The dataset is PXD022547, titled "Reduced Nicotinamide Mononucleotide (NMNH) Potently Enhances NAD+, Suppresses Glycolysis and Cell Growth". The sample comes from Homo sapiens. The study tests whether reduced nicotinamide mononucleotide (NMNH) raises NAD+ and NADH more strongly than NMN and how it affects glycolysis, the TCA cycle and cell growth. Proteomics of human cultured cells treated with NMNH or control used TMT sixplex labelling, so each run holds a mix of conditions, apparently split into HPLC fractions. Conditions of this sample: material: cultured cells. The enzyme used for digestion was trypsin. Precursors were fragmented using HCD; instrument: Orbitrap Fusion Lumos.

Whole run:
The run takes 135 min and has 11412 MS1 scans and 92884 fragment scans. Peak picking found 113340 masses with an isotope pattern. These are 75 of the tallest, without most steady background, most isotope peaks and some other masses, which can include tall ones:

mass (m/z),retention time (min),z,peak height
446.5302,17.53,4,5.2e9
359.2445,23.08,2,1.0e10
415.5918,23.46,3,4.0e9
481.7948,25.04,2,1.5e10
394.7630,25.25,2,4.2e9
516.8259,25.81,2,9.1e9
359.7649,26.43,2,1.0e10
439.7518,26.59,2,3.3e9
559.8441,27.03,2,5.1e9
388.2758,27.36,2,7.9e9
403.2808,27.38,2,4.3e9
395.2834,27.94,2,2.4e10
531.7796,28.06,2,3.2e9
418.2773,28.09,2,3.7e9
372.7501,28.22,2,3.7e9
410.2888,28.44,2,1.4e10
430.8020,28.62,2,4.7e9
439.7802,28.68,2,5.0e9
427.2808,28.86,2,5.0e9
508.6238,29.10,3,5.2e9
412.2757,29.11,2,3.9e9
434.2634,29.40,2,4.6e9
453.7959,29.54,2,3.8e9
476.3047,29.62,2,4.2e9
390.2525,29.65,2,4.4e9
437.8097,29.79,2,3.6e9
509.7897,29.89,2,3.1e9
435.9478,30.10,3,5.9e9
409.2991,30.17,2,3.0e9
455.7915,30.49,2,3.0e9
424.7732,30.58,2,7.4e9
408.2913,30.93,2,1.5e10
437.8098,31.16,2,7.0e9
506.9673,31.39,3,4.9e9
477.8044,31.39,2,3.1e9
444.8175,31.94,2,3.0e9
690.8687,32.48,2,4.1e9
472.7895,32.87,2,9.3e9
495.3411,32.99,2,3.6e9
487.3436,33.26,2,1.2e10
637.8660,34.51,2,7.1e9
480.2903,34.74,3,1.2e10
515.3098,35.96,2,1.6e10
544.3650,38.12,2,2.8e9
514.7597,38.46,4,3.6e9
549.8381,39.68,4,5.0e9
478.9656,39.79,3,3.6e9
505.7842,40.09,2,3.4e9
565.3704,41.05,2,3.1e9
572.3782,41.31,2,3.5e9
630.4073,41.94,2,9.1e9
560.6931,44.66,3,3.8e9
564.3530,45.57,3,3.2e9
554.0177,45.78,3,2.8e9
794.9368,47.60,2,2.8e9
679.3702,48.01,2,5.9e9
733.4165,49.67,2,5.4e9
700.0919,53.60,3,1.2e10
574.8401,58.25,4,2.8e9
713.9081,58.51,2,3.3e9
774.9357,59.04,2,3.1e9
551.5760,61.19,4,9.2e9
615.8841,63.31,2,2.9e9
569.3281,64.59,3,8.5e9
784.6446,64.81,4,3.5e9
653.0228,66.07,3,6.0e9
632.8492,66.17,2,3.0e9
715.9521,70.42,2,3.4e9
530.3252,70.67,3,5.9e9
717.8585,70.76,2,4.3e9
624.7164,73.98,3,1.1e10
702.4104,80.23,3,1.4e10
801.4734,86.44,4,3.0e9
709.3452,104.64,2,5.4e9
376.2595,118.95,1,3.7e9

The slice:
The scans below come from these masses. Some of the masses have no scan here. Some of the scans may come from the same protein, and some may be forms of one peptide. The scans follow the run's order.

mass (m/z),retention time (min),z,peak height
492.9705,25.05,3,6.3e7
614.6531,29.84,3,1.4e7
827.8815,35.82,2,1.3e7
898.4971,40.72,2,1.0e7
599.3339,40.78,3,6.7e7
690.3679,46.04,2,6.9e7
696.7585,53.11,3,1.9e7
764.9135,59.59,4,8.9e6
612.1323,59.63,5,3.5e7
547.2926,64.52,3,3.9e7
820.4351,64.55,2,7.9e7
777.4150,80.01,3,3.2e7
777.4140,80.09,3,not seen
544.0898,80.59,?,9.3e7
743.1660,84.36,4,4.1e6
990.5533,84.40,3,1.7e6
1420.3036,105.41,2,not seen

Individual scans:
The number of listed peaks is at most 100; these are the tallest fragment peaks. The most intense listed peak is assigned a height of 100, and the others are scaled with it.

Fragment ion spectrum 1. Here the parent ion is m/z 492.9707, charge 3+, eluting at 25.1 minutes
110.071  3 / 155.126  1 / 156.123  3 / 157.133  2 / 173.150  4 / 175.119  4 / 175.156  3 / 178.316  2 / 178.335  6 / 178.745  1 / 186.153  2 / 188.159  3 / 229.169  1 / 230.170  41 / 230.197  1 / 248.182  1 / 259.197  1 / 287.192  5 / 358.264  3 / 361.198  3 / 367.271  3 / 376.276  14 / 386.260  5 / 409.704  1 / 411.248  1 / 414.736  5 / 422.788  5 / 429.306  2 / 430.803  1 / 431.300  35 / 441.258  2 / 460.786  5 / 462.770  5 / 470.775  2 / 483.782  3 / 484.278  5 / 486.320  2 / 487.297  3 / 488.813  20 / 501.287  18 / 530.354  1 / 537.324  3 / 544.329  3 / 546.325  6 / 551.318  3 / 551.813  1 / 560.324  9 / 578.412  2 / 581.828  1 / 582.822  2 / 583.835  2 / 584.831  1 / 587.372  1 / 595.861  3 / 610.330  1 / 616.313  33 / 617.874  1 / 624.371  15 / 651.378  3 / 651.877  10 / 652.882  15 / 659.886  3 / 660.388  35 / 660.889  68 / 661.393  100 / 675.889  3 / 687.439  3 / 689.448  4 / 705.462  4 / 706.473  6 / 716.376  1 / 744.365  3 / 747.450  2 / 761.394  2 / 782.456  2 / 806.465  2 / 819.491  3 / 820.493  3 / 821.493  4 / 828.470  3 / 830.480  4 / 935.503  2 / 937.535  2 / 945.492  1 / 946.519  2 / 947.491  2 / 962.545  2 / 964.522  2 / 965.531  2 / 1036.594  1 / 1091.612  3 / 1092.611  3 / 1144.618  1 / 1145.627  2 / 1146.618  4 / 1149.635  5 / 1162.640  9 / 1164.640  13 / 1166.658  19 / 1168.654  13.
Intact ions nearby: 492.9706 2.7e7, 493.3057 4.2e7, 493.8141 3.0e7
Peaks accounted for: cleaved tag 230.170; a1 259.197; b1 287.192; a2 358.264; y2 2+ 367.271; y1 376.276; b2 386.260; y3-NH3 2+ 422.788; y3 2+ 431.300; p-NH3 3+ 487.297; y4 2+ 488.813; b3 501.287; y5-H2O 2+ 537.324; y5 2+ 546.325; b6 2+ 551.318; y6 2+ 595.861; b4 616.313; a5 716.376; b5 744.365
First choice: [+229.1629]-GVDDQK[+229.1629]K[+229.1629]
Est. probability: 0.99
Source protein: Spliceosome-associated protein CWC15 homolog (CWC15, Q9P013)

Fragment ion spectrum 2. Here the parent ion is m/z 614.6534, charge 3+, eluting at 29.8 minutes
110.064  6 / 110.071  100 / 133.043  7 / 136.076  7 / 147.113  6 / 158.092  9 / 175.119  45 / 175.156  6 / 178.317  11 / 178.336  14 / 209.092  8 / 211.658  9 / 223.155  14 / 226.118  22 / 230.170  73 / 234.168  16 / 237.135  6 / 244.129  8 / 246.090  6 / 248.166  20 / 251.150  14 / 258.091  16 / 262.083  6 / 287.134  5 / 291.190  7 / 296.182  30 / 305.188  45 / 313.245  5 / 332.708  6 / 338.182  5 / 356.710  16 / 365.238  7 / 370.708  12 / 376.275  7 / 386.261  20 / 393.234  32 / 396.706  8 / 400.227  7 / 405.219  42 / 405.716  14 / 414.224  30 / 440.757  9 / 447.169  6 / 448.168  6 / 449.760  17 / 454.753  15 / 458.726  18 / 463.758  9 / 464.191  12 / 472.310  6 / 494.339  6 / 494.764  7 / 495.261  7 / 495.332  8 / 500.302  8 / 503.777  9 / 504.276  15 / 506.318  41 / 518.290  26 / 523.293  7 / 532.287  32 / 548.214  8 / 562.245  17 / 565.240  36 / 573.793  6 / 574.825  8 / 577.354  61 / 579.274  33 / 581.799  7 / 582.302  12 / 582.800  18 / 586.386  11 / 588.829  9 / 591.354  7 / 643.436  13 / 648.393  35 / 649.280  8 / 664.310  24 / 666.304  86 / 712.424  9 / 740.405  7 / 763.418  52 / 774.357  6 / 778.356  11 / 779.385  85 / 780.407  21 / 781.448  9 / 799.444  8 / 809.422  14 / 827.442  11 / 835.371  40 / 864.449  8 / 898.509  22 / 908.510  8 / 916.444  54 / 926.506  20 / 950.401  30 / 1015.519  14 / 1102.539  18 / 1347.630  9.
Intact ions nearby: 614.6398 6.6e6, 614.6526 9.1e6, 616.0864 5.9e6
Peaks accounted for: immonium H 110.071; immonium C(cam) 133.043; y1-NH3 158.092; y1 175.119; int. HL-CO 223.155; cleaved tag 230.170; int. VH 237.135; int. NM 246.090; b2 2+ 248.166; int. HL 251.150; int. PC[+57.0215] 258.091; b3-H2O 2+ 296.182; b3 2+ 305.188; int. HLS 338.182; b4 2+ 370.708; b5-H2O 2+ 405.219; b5-NH3 2+ 405.716; b5 2+ 414.224; b6-H2O 2+ 454.753; y7 2+ 458.726; b6 2+ 463.758; int. K[+229.1629]N 472.310; b2 495.332; b7 2+ 532.287; y4-NH3 562.245; y4 579.274; b8 2+ 588.829; b3-H2O 591.354; y5-NH3 649.280; y5 666.304; b4 740.405; y6 779.385; a5 799.444; b5-H2O 809.422; b5 827.442; a6 898.509; b6-H2O 908.510; y7 916.444; b6 926.506; y8 1015.519; y9 1102.539; y11 1347.630
First choice: HK[+229.1629]NMSVHLSPC[+57.0215]FR
Est. probability: 0.99
Source protein: Small ribosomal subunit protein uS17 (RPS11, P62280)

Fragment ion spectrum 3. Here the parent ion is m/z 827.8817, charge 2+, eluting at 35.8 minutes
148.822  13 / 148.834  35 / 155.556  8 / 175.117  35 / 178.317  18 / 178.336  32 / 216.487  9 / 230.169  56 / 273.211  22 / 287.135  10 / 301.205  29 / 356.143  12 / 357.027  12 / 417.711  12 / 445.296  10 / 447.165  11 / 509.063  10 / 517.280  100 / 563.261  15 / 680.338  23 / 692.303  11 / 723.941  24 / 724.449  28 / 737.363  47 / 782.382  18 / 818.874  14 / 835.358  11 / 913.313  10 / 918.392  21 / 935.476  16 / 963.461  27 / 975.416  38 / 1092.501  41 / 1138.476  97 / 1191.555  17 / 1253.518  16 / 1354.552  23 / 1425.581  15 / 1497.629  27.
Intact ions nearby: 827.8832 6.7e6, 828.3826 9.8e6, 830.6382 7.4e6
Peaks accounted for: y1 175.117; cleaved tag 230.169; a1 273.211; y2-NH3 287.135; b1 301.205; int. PEE 356.143; y3-NH3 447.165; b3 517.280; y4 563.261; b4 680.338; y5 692.303; b5 737.363; p-H2O 2+ 818.874; y7 918.392; b7 963.461; y8 975.416; b8 1092.501; y9 1138.476; b9 1191.555; y10 1253.518; y11 1354.552
First choice: [+229.1629]-ATDYGPEEVC[+57.0215]ER
Est. probability: 0.99
Source protein: TSC22 domain family protein 2 (TSC22D2, O75157)

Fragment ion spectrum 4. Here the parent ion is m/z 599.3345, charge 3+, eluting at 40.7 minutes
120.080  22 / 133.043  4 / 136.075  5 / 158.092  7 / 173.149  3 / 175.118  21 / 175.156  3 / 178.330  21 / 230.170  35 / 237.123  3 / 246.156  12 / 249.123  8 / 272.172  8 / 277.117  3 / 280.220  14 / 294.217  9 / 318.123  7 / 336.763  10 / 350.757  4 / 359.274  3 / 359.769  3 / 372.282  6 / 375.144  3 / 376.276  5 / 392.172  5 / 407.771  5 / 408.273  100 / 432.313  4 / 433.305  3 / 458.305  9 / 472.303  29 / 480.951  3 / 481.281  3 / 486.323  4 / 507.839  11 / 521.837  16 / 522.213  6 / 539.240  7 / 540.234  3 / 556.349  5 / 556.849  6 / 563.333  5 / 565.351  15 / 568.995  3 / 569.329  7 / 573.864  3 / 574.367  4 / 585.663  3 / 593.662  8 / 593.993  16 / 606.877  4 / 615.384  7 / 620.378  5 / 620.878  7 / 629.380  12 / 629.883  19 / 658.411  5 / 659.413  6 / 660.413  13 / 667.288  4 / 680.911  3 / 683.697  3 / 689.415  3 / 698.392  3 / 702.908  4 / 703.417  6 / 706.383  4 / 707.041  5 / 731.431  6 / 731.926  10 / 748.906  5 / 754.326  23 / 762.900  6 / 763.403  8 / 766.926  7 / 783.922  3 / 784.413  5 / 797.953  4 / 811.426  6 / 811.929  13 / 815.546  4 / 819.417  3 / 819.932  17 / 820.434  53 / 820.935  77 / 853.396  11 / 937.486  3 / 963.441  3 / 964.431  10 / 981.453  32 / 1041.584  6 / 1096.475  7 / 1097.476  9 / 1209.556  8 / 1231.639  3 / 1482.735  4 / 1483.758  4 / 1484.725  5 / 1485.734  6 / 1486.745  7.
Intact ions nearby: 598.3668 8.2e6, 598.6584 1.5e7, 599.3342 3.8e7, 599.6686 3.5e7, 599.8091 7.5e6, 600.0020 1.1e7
Peaks accounted for: immonium F 120.080; immonium C(cam) 133.043; y1-NH3 158.092; y1 175.118; cleaved tag 230.170; b1 2+ 294.217; y2-NH3 318.123; b2 2+ 350.757; y3-NH3 375.144; y3 392.172; b3 2+ 408.273; b4 2+ 472.303; b5 2+ 521.837; y4-NH3 522.213; y4 539.240; y9-NH3 2+ 540.234; b6-H2O 2+ 556.349; b6-NH3 2+ 556.849; b6 2+ 565.351; p-NH3 3+ 593.662; p-NH3 3+ isotope 593.993; b7-H2O 2+ 620.378; b7-NH3 2+ 620.878; b7 2+ 629.380; b7 2+ isotope 629.883; y5 667.288; b8 2+ 702.908; b9 2+ 731.431; y6 754.326; b3 815.546; y7 853.396; y8-H2O 963.441; y8-NH3 964.431; y8 981.453; y9 1096.475; y9 isotope 1097.476; y10 1209.556
First choice: [+229.1629]-K[+229.1629]LDQVSQFGC[+57.0215]R
Est. probability: 0.99
Source protein: Protein O-GlcNAcase (OGA, O60502)

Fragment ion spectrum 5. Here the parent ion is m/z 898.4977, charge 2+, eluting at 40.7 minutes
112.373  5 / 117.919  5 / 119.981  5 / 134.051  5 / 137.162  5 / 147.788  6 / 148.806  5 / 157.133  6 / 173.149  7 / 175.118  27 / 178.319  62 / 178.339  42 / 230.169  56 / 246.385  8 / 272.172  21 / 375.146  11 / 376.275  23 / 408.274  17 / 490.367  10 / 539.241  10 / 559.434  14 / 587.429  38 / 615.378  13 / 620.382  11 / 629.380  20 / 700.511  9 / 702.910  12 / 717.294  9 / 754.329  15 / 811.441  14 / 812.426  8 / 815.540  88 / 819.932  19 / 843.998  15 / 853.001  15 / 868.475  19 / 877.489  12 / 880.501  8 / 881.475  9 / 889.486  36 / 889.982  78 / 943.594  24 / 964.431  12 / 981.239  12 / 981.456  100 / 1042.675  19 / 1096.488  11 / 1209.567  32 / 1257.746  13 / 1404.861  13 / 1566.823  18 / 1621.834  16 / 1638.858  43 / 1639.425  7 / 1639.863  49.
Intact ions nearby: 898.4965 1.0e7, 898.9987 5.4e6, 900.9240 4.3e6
The same neutral mass as scan 4, in a different charge state and at about the same time. The peaks in common include that scan's b7 2+, b8 2+, y1, y4, y6, y8, y9 and y10.
Peaks accounted for: y1 175.118; cleaved tag 230.169; y3-NH3 375.146; y4 539.241; a1 559.434; b1 587.429; b7-H2O 2+ 620.382; b7 2+ 629.380; b2 700.511; b8 2+ 702.910; y6 754.329; b10 2+ 811.441; b3 815.540; p-H2O 2+ 889.486; p-NH3 2+ 889.982; b4 943.594; y8-NH3 964.431; y8 981.456; b5 1042.675; y9 1096.488; y10 1209.567; b7 1257.746
First choice: [+229.1629]-K[+229.1629]LDQVSQFGC[+57.0215]R
Est. probability: 0.99
Source protein: Protein O-GlcNAcase (OGA, O60502)

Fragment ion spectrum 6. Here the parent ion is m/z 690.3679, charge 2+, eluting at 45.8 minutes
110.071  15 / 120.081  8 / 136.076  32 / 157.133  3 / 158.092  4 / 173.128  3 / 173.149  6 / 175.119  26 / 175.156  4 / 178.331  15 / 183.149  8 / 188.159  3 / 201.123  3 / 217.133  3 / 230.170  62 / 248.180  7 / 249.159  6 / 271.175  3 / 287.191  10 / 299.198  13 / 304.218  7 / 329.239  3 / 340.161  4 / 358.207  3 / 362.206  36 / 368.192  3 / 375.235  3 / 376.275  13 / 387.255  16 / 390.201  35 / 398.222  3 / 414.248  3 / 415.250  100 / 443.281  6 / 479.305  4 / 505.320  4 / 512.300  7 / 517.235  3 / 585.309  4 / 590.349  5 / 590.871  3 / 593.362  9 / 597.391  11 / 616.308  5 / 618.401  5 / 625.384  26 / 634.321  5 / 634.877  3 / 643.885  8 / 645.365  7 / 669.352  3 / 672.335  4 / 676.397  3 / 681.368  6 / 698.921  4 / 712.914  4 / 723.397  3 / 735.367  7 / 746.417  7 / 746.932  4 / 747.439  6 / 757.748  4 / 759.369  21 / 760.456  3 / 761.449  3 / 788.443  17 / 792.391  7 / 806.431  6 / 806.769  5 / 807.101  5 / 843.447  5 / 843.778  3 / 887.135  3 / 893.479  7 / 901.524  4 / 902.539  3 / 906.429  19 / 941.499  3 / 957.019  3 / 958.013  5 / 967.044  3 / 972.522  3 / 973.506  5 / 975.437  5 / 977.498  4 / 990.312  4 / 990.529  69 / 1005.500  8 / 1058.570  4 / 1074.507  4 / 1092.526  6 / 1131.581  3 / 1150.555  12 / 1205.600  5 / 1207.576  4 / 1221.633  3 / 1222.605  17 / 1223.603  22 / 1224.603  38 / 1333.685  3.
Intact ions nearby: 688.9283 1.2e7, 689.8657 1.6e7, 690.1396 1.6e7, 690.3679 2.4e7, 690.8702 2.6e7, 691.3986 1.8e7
Peaks accounted for: immonium F 120.081; y1-NH3 158.092; y1 175.119; cleaved tag 230.170; y2-NH3 271.175; y3-NH3 358.207; a1 362.206; y3 375.235; b1 390.201; b3-H2O 616.308; b3 634.321; y6 645.365; p-H2O 2+ 681.368; b4 735.367; y7 746.417; b5 792.391; y8 893.479; b6 906.429; y9-H2O 972.522; y9-NH3 973.506; a7 977.498; y9 990.529; b7 1005.500; b8-H2O 1074.507; b8 1092.526; b9 1205.600
First choice: [+229.1629]-C[+57.0215]PFTGNVSIR
Est. probability: 0.99
Source protein: Small ribosomal subunit protein uS17 (RPS11, P62280)

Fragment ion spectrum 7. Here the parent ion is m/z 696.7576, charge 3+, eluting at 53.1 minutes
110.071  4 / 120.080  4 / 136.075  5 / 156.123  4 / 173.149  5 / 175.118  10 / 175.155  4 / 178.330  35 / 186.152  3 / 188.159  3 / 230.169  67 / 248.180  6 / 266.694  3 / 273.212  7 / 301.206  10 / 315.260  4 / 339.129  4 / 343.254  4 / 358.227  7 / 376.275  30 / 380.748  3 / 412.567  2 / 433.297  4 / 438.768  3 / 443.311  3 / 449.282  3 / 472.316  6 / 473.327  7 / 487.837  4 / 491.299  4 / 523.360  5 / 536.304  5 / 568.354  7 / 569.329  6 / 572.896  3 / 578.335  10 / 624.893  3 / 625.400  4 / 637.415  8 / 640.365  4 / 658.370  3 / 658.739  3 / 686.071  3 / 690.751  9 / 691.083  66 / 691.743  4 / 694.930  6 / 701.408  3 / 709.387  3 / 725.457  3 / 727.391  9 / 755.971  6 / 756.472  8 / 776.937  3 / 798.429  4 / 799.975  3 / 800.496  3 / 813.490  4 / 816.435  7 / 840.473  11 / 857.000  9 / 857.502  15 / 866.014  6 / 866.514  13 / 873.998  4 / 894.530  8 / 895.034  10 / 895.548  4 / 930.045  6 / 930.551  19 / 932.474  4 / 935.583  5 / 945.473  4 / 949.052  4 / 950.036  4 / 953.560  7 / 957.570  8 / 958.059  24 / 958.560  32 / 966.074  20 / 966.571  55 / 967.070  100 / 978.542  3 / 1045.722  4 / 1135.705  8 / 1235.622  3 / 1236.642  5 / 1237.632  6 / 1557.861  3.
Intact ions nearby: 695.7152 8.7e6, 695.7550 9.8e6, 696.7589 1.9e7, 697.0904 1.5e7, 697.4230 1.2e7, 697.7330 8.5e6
Peaks accounted for: cleaved tag 230.169; a1 273.212; b1 301.206; b2 358.227; y1 376.275; y2 491.299; y6 2+ 568.354; b4 569.329; y3 578.335; y7 2+ 624.893; b5 640.365; p-H2O 3+ 690.751; p-NH3 3+ 691.083; b6-H2O 709.387; b6 727.391; b11 2+ 755.971; b11 2+ isotope 756.472; b7 840.473; b13 2+ 857.000; y12-NH3 2+ 857.502; y12 2+ 866.014; y13 2+ 894.530; y13 2+ isotope 895.034; y4 935.583; b8 953.560; y6 1135.705
First choice: [+229.1629]-AGPNASIISLK[+229.1629]SDK[+229.1629]
Est. probability: 0.99
Source protein: RNA cytidine acetyltransferase (NAT10, Q9H0A0)

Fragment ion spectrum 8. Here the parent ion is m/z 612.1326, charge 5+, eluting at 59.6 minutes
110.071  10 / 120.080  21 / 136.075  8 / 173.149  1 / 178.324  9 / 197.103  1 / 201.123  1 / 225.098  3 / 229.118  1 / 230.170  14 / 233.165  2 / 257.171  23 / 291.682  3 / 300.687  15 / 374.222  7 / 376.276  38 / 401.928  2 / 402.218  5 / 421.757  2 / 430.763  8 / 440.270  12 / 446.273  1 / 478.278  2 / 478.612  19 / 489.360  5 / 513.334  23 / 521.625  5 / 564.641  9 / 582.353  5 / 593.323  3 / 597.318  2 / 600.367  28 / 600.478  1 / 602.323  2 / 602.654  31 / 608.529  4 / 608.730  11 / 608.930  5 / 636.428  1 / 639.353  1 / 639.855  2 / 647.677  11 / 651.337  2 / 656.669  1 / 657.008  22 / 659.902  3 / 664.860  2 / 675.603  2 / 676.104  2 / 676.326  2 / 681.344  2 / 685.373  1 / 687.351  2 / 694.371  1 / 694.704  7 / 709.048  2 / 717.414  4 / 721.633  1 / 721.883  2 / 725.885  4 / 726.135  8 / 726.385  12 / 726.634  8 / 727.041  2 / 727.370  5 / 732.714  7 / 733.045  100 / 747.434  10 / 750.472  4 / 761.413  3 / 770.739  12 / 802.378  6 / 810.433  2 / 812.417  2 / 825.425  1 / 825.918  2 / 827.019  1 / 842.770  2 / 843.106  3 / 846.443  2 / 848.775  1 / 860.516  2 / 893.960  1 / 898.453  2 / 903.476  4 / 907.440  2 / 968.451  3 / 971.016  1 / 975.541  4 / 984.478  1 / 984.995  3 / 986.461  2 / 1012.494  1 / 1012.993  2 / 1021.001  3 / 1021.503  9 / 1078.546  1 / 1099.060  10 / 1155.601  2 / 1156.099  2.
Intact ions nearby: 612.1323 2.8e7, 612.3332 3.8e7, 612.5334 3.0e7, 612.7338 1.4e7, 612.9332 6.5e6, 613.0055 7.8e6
Peaks accounted for: immonium H 110.071; immonium F 120.080; immonium Y 136.075; int. SH-CO 197.103; int. LD-CO 201.123; int. SH 225.098; int. LD 229.118; cleaved tag 230.170; y2 2+ 257.171; y3-H2O 2+ 291.682; y3 2+ 300.687; y4 2+ 374.222; y1 376.276; b5 3+ 401.928; b2 402.218; y5-H2O 2+ 421.757; y5 2+ 430.763; b6 3+ 440.270; b7 3+ 478.612; y2 513.334; b8 3+ 521.625; b9 3+ 564.641; y3-H2O 582.353; y3 600.367; b10 3+ 602.654; p-H2O 5+ 608.529; p-NH3 5+ 608.730; p-NH3 5+ isotope 608.930; b11 3+ 657.008; b6 2+ 659.902; b12 3+ 694.704; b7 2+ 717.414; b13 3+ 733.045; y4 747.434; b14 3+ 770.739; y11 2+ 812.417; b16 3+ 848.775; y5 860.516; b10 2+ 903.476; y6 975.541; b13 2+ 1099.060; b14 2+ 1155.601; b14 2+ isotope 1156.099
First choice: [+229.1629]-GDSK[+229.1629]K[+229.1629]DDEENYLDLFSHK[+229.1629]
Est. probability: 0.99
Source protein: KH domain-containing, RNA-binding, signal transduction-associated protein 1 (KHDRBS1, Q07666)

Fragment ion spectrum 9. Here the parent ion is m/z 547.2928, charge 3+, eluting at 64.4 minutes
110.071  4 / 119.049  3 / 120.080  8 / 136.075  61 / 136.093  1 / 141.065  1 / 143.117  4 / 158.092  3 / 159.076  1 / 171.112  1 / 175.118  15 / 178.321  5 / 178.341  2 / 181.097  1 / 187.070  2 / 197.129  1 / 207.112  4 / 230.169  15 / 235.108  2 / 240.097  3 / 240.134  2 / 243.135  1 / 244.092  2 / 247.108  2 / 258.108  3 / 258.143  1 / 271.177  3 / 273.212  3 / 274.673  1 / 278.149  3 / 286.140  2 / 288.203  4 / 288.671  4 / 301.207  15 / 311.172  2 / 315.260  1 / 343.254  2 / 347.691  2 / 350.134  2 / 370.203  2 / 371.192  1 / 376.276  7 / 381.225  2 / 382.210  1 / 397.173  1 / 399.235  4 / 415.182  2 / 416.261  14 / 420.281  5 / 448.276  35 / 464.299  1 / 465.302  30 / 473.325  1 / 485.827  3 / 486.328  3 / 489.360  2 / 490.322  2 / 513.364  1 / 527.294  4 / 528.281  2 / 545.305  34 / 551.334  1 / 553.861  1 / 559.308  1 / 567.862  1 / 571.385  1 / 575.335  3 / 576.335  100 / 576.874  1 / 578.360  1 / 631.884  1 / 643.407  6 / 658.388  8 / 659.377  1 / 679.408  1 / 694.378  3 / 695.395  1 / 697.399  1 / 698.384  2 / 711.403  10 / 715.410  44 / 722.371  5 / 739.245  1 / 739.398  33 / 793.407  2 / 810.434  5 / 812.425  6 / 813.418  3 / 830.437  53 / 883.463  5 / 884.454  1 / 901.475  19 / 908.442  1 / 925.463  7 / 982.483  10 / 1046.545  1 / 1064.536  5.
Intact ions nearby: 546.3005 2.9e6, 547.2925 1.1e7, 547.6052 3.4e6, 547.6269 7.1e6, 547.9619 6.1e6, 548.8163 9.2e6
Peaks accounted for: immonium F 120.080; immonium Y 136.075; y2-NH3 2+ 136.093; int. GL-CO 143.117; y1-NH3 158.092; int. AD-CO 159.076; int. GL 171.112; y1 175.118; int. AD 187.070; int. YA-CO 207.112; cleaved tag 230.169; int. YA 235.108; int. EQ-H2O 240.097; int. LE 243.135; int. ADG 244.092; int. EQ 258.108; y2-NH3 271.177; a1 273.212; int. DGL 286.140; y2 288.203; b1 301.207; int. YAD 350.134; int. LEQ 371.192; y3-NH3 399.235; int. DGLE 415.182; y3 416.261; a2 420.281; b2 448.276; y4-H2O 527.294; y4-NH3 528.281; y4 545.305; b3-NH3 559.308; b3 576.335; y5 658.388; y6-H2O 697.399; y6-NH3 698.384; a4 711.403; y6 715.410; b4-NH3 722.371; b4 739.398; b5-NH3 793.407; b5 810.434; y7-H2O 812.425; y7-NH3 813.418; y7 830.437; y8-H2O 883.463; y8-NH3 884.454; y8 901.475; b6-NH3 908.442; b6 925.463; b7 982.483; y9 1064.536
First choice: [+229.1629]-AFQYADGLEQLR
Est. probability: 0.99
Source protein: Deoxyhypusine hydroxylase (DOHH, Q9BU89)

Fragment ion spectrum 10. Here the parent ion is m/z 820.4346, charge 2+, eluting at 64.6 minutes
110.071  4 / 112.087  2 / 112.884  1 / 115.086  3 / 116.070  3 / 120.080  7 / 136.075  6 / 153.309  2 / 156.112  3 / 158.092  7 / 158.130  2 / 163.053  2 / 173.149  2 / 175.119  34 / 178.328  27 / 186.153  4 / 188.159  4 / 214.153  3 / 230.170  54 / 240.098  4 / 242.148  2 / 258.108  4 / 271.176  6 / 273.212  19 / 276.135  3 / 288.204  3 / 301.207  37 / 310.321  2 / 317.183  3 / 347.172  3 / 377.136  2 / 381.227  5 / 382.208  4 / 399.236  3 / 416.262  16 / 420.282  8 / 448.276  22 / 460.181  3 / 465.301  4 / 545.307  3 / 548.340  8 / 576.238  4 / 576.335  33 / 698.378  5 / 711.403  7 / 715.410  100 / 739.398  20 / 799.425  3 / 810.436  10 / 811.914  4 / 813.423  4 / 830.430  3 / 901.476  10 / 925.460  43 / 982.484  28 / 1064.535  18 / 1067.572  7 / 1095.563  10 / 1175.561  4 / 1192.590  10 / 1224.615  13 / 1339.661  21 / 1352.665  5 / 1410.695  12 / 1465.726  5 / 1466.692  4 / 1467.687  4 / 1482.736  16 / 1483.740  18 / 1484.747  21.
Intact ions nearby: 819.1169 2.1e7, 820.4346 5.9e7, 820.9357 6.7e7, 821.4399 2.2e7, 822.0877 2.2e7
The same neutral mass as scan 9, in a different charge state and at about the same time. Recurring here: that scan's y1, y2, y3, y4, y6, y7, y8 and y9.
Peaks accounted for: immonium R-NH3 112.087; immonium F 120.080; immonium Y 136.075; y1-NH3 158.092; y1 175.119; int. QL-CO 214.153; cleaved tag 230.170; int. EQ-H2O 240.098; int. QL 242.148; int. EQ 258.108; y2-NH3 271.176; a1 273.212; int. FQ 276.135; y2 288.204; b1 301.207; y3-NH3 399.236; y3 416.262; a2 420.282; b2 448.276; y4 545.307; a3 548.340; b3 576.335; y6-NH3 698.378; a4 711.403; y6 715.410; b4 739.398; b5 810.436; p-NH3 2+ 811.914; y7 830.430; y8 901.476; b6 925.460; b7 982.484; y9 1064.535; a8 1067.572; b8 1095.563; y10-NH3 1175.561; y10 1192.590; b9 1224.615; y11 1339.661; b10 1352.665
First choice: [+229.1629]-AFQYADGLEQLR
Est. probability: 0.99
Source protein: Deoxyhypusine hydroxylase (DOHH, Q9BU89)

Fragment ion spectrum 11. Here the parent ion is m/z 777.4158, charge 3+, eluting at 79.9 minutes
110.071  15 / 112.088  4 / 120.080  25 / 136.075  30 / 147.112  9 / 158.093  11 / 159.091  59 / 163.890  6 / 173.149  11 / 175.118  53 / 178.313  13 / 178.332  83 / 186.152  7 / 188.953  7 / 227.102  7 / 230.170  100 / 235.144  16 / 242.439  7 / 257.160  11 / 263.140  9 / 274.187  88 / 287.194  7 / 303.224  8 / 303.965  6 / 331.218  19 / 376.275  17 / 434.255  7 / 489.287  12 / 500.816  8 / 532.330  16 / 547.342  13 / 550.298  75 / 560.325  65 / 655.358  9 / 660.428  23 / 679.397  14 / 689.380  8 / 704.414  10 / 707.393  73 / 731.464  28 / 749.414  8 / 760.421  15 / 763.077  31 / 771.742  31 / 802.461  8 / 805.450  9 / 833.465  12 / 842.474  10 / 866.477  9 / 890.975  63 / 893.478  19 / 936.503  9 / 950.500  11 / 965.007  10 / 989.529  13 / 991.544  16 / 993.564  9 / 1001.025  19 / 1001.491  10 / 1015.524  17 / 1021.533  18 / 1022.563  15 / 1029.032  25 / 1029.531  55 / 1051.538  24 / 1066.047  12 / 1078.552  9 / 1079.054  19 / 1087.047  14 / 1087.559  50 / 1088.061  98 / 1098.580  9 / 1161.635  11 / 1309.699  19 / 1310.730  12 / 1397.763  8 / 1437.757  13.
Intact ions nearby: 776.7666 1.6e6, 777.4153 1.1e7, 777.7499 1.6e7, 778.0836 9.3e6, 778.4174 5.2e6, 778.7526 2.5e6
Peaks accounted for: immonium R-NH3 112.088; immonium F 120.080; y1-NH3 158.093; immonium W 159.091; y1 175.118; cleaved tag 230.170; y2-NH3 257.160; y2 274.187; a1 303.224; b1 331.218; b3 489.287; a4 532.330; y4 550.298; b4 560.325; y8 2+ 655.358; a5 679.397; b5-H2O 689.380; b5 707.393; int. TWK[+229.1629]D 760.421; p-NH3 3+ 771.742; b10 2+ 833.465; b11 2+ 890.975; b6 893.478; b7 1021.533; b13 2+ 1029.032; b13 2+ isotope 1029.531; b14 2+ 1078.552; b14 2+ isotope 1079.054; y8 1309.699; y9 1437.757
First choice: [+229.1629]-TTGAFWQTWK[+229.1629]DFEVR
Est. probability: 0.99
Source protein: Pre-mRNA-splicing factor SYF1 (XAB2, Q9HCS7)

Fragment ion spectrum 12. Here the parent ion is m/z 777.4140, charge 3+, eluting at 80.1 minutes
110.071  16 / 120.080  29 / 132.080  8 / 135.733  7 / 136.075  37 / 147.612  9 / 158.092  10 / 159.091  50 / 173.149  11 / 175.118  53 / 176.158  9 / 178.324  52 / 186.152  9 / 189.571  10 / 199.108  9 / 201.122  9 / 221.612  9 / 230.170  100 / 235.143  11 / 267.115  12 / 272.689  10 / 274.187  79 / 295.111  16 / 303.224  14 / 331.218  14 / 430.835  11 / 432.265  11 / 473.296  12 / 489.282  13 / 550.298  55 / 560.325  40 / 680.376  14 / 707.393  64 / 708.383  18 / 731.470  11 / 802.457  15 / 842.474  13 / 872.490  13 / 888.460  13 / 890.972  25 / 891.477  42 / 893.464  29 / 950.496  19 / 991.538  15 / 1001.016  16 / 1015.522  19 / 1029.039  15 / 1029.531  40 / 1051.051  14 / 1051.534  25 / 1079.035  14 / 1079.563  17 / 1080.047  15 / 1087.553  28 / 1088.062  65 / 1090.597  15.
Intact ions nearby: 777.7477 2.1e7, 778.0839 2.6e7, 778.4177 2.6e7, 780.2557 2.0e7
The same precursor as scan 11 and at about the same time. Shared peaks include scan 11's b4, b5, b6, b11 2+, b13 2+, y1, y2 and y4.
Peaks accounted for: immonium F 120.080; y1-NH3 158.092; immonium W 159.091; y1 175.118; cleaved tag 230.170; y2 274.187; a1 303.224; b1 331.218; b2 432.265; b3 489.282; y4 550.298; b4 560.325; b5 707.393; b11 2+ 890.972; b11 2+ isotope 891.477; b6 893.464; b13 2+ 1029.039
First choice: [+229.1629]-TTGAFWQTWK[+229.1629]DFEVR
Est. probability: 0.99
Source protein: Pre-mRNA-splicing factor SYF1 (XAB2, Q9HCS7)

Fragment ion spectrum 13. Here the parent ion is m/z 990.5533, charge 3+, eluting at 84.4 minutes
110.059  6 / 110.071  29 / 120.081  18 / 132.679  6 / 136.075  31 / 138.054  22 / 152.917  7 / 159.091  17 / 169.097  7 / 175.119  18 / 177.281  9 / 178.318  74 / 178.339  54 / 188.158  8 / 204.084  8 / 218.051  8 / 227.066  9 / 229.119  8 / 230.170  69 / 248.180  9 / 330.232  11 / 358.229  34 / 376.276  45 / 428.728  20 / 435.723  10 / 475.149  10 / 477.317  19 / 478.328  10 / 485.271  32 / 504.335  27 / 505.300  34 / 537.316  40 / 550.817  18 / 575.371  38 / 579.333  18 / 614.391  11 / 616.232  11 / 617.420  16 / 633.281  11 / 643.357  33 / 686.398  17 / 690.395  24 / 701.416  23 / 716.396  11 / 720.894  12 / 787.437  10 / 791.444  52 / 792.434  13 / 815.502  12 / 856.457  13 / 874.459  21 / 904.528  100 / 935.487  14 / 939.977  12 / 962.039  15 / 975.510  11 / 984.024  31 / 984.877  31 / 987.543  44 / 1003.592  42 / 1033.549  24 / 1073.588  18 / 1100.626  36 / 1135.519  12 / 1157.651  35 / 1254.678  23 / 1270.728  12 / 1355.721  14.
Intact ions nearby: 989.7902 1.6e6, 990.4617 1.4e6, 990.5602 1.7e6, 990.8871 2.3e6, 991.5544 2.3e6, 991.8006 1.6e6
Peaks accounted for: immonium H 110.071; immonium F 120.081; cleaved tag 230.170; a1 330.232; b1 358.229; y1 376.276; y2 504.335; b2 505.300; y3 575.371; y4 690.395; b4 716.396; b5 787.437; y5 791.444; b6-H2O 856.457; b6 874.459; y6 904.528; b17-NH3 2+ 975.510; b17 2+ 984.024; p-NH3 3+ 984.877; b7 987.543; y7 1003.592; b18 2+ 1033.549; b8 1100.626; b9 1157.651; y9 1254.678; b10 1270.728; y10 1355.721
First choice: [+229.1629]-QFPNASLIGLTATATNHVLTDAQK[+229.1629]
Est. probability: 0.99
Source protein: ATP-dependent DNA helicase Q1 (RECQL, P46063)

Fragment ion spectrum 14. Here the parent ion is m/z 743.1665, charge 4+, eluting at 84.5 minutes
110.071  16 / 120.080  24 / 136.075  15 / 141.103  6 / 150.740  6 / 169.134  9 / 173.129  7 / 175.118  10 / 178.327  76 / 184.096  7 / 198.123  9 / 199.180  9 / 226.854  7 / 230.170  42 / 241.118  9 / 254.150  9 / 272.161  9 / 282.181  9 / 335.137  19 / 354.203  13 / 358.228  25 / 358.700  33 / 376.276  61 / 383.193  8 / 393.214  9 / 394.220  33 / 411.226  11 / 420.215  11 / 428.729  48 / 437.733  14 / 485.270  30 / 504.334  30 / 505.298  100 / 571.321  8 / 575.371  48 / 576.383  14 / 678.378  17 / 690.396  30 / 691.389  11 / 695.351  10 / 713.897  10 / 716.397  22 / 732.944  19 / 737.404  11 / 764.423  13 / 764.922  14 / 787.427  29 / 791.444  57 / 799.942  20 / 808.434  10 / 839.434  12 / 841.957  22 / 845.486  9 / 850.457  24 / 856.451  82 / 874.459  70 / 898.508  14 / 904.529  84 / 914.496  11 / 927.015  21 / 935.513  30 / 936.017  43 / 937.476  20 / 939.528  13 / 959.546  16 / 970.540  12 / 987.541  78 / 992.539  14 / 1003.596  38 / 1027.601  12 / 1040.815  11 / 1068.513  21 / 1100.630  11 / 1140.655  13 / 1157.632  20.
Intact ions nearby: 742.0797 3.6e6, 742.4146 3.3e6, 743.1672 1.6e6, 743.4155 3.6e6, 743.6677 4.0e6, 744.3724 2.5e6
Same neutral mass as scan 13, at another charge and at about the same time. Recurring here: that scan's b8, y1, y2, y3, y4, y5, y6 and y7.
Peaks accounted for: immonium H 110.071; immonium F 120.080; cleaved tag 230.170; int. ASL-H2O 254.150; int. ASL 272.161; b1 358.228; y1 376.276; y2 504.334; b2 505.298; y3 575.371; y10 2+ 678.378; y4 690.396; y11 2+ 713.897; b4 716.397; y12 2+ 764.423; y12 2+ isotope 764.922; b5 787.427; y5 791.444; y13 2+ 799.942; y14-NH3 2+ 841.957; y14 2+ 850.457; b6-H2O 856.451; b6 874.459; y6 904.529; y16 2+ 935.513; y16 2+ isotope 936.017; a7 959.546; b7 987.541; y7 1003.596; b8 1100.630; y8 1140.655
First choice: [+229.1629]-QFPNASLIGLTATATNHVLTDAQK[+229.1629]
Est. probability: 0.99
Source protein: ATP-dependent DNA helicase Q1 (RECQL, P46063)

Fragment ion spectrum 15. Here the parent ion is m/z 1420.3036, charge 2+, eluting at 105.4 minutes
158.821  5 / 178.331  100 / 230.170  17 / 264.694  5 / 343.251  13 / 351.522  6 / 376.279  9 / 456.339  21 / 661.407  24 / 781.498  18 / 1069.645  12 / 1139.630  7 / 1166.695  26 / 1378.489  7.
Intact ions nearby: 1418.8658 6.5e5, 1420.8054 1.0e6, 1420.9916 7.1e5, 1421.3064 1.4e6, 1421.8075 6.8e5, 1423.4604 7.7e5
Peaks accounted for: cleaved tag 230.170; b1 343.251; y1 376.279; b2 456.339; y4 661.407; b5 781.498; y8 1069.645; y9 1166.695
First choice: [+229.1629]-LLPIDGANDLFFQPPPLTPTSK[+229.1629]
Est. probability: 0.90
Source protein: Protein O-GlcNAcase (OGA, O60502)

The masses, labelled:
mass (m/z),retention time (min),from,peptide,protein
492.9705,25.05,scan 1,[+229.1629]-GVDDQK[+229.1629]K[+229.1629],CWC15
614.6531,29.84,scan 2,HK[+229.1629]NMSVHLSPC[+57.0215]FR,RPS11
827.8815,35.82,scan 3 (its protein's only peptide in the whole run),[+229.1629]-ATDYGPEEVC[+57.0215]ER,TSC22D2 (rests on one peptide)
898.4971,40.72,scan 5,[+229.1629]-K[+229.1629]LDQVSQFGC[+57.0215]R,OGA
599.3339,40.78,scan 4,[+229.1629]-K[+229.1629]LDQVSQFGC[+57.0215]R,OGA
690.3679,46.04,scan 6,[+229.1629]-C[+57.0215]PFTGNVSIR,RPS11
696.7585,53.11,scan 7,[+229.1629]-AGPNASIISLK[+229.1629]SDK[+229.1629],NAT10
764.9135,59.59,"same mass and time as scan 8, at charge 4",[+229.1629]-GDSK[+229.1629]K[+229.1629]DDEENYLDLFSHK[+229.1629],KHDRBS1
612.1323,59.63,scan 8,[+229.1629]-GDSK[+229.1629]K[+229.1629]DDEENYLDLFSHK[+229.1629],KHDRBS1
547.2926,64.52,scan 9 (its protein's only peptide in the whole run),[+229.1629]-AFQYADGLEQLR,DOHH (rests on one peptide)
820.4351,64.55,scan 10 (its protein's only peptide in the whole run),[+229.1629]-AFQYADGLEQLR,DOHH (rests on one peptide)
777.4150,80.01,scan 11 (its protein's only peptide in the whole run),[+229.1629]-TTGAFWQTWK[+229.1629]DFEVR,XAB2 (rests on one peptide)
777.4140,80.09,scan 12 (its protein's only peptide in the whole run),[+229.1629]-TTGAFWQTWK[+229.1629]DFEVR,XAB2 (rests on one peptide)
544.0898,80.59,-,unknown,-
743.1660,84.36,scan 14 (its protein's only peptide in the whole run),[+229.1629]-QFPNASLIGLTATATNHVLTDAQK[+229.1629],RECQL (rests on one peptide)
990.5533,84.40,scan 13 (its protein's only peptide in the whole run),[+229.1629]-QFPNASLIGLTATATNHVLTDAQK[+229.1629],RECQL (rests on one peptide)
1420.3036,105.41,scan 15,[+229.1629]-LLPIDGANDLFFQPPPLTPTSK[+229.1629],OGA

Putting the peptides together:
- Scans 2 and 6: 2 peptides of Small ribosomal subunit protein uS17 (RPS11, P62280). These scans cover residues 60-69 and 106-118 of its 158 residues.
- Scans 4, 5 and 15: 2 peptides of Protein O-GlcNAcase (OGA, O60502). These scans cover residues 157-167 and 692-713 of its 916 residues.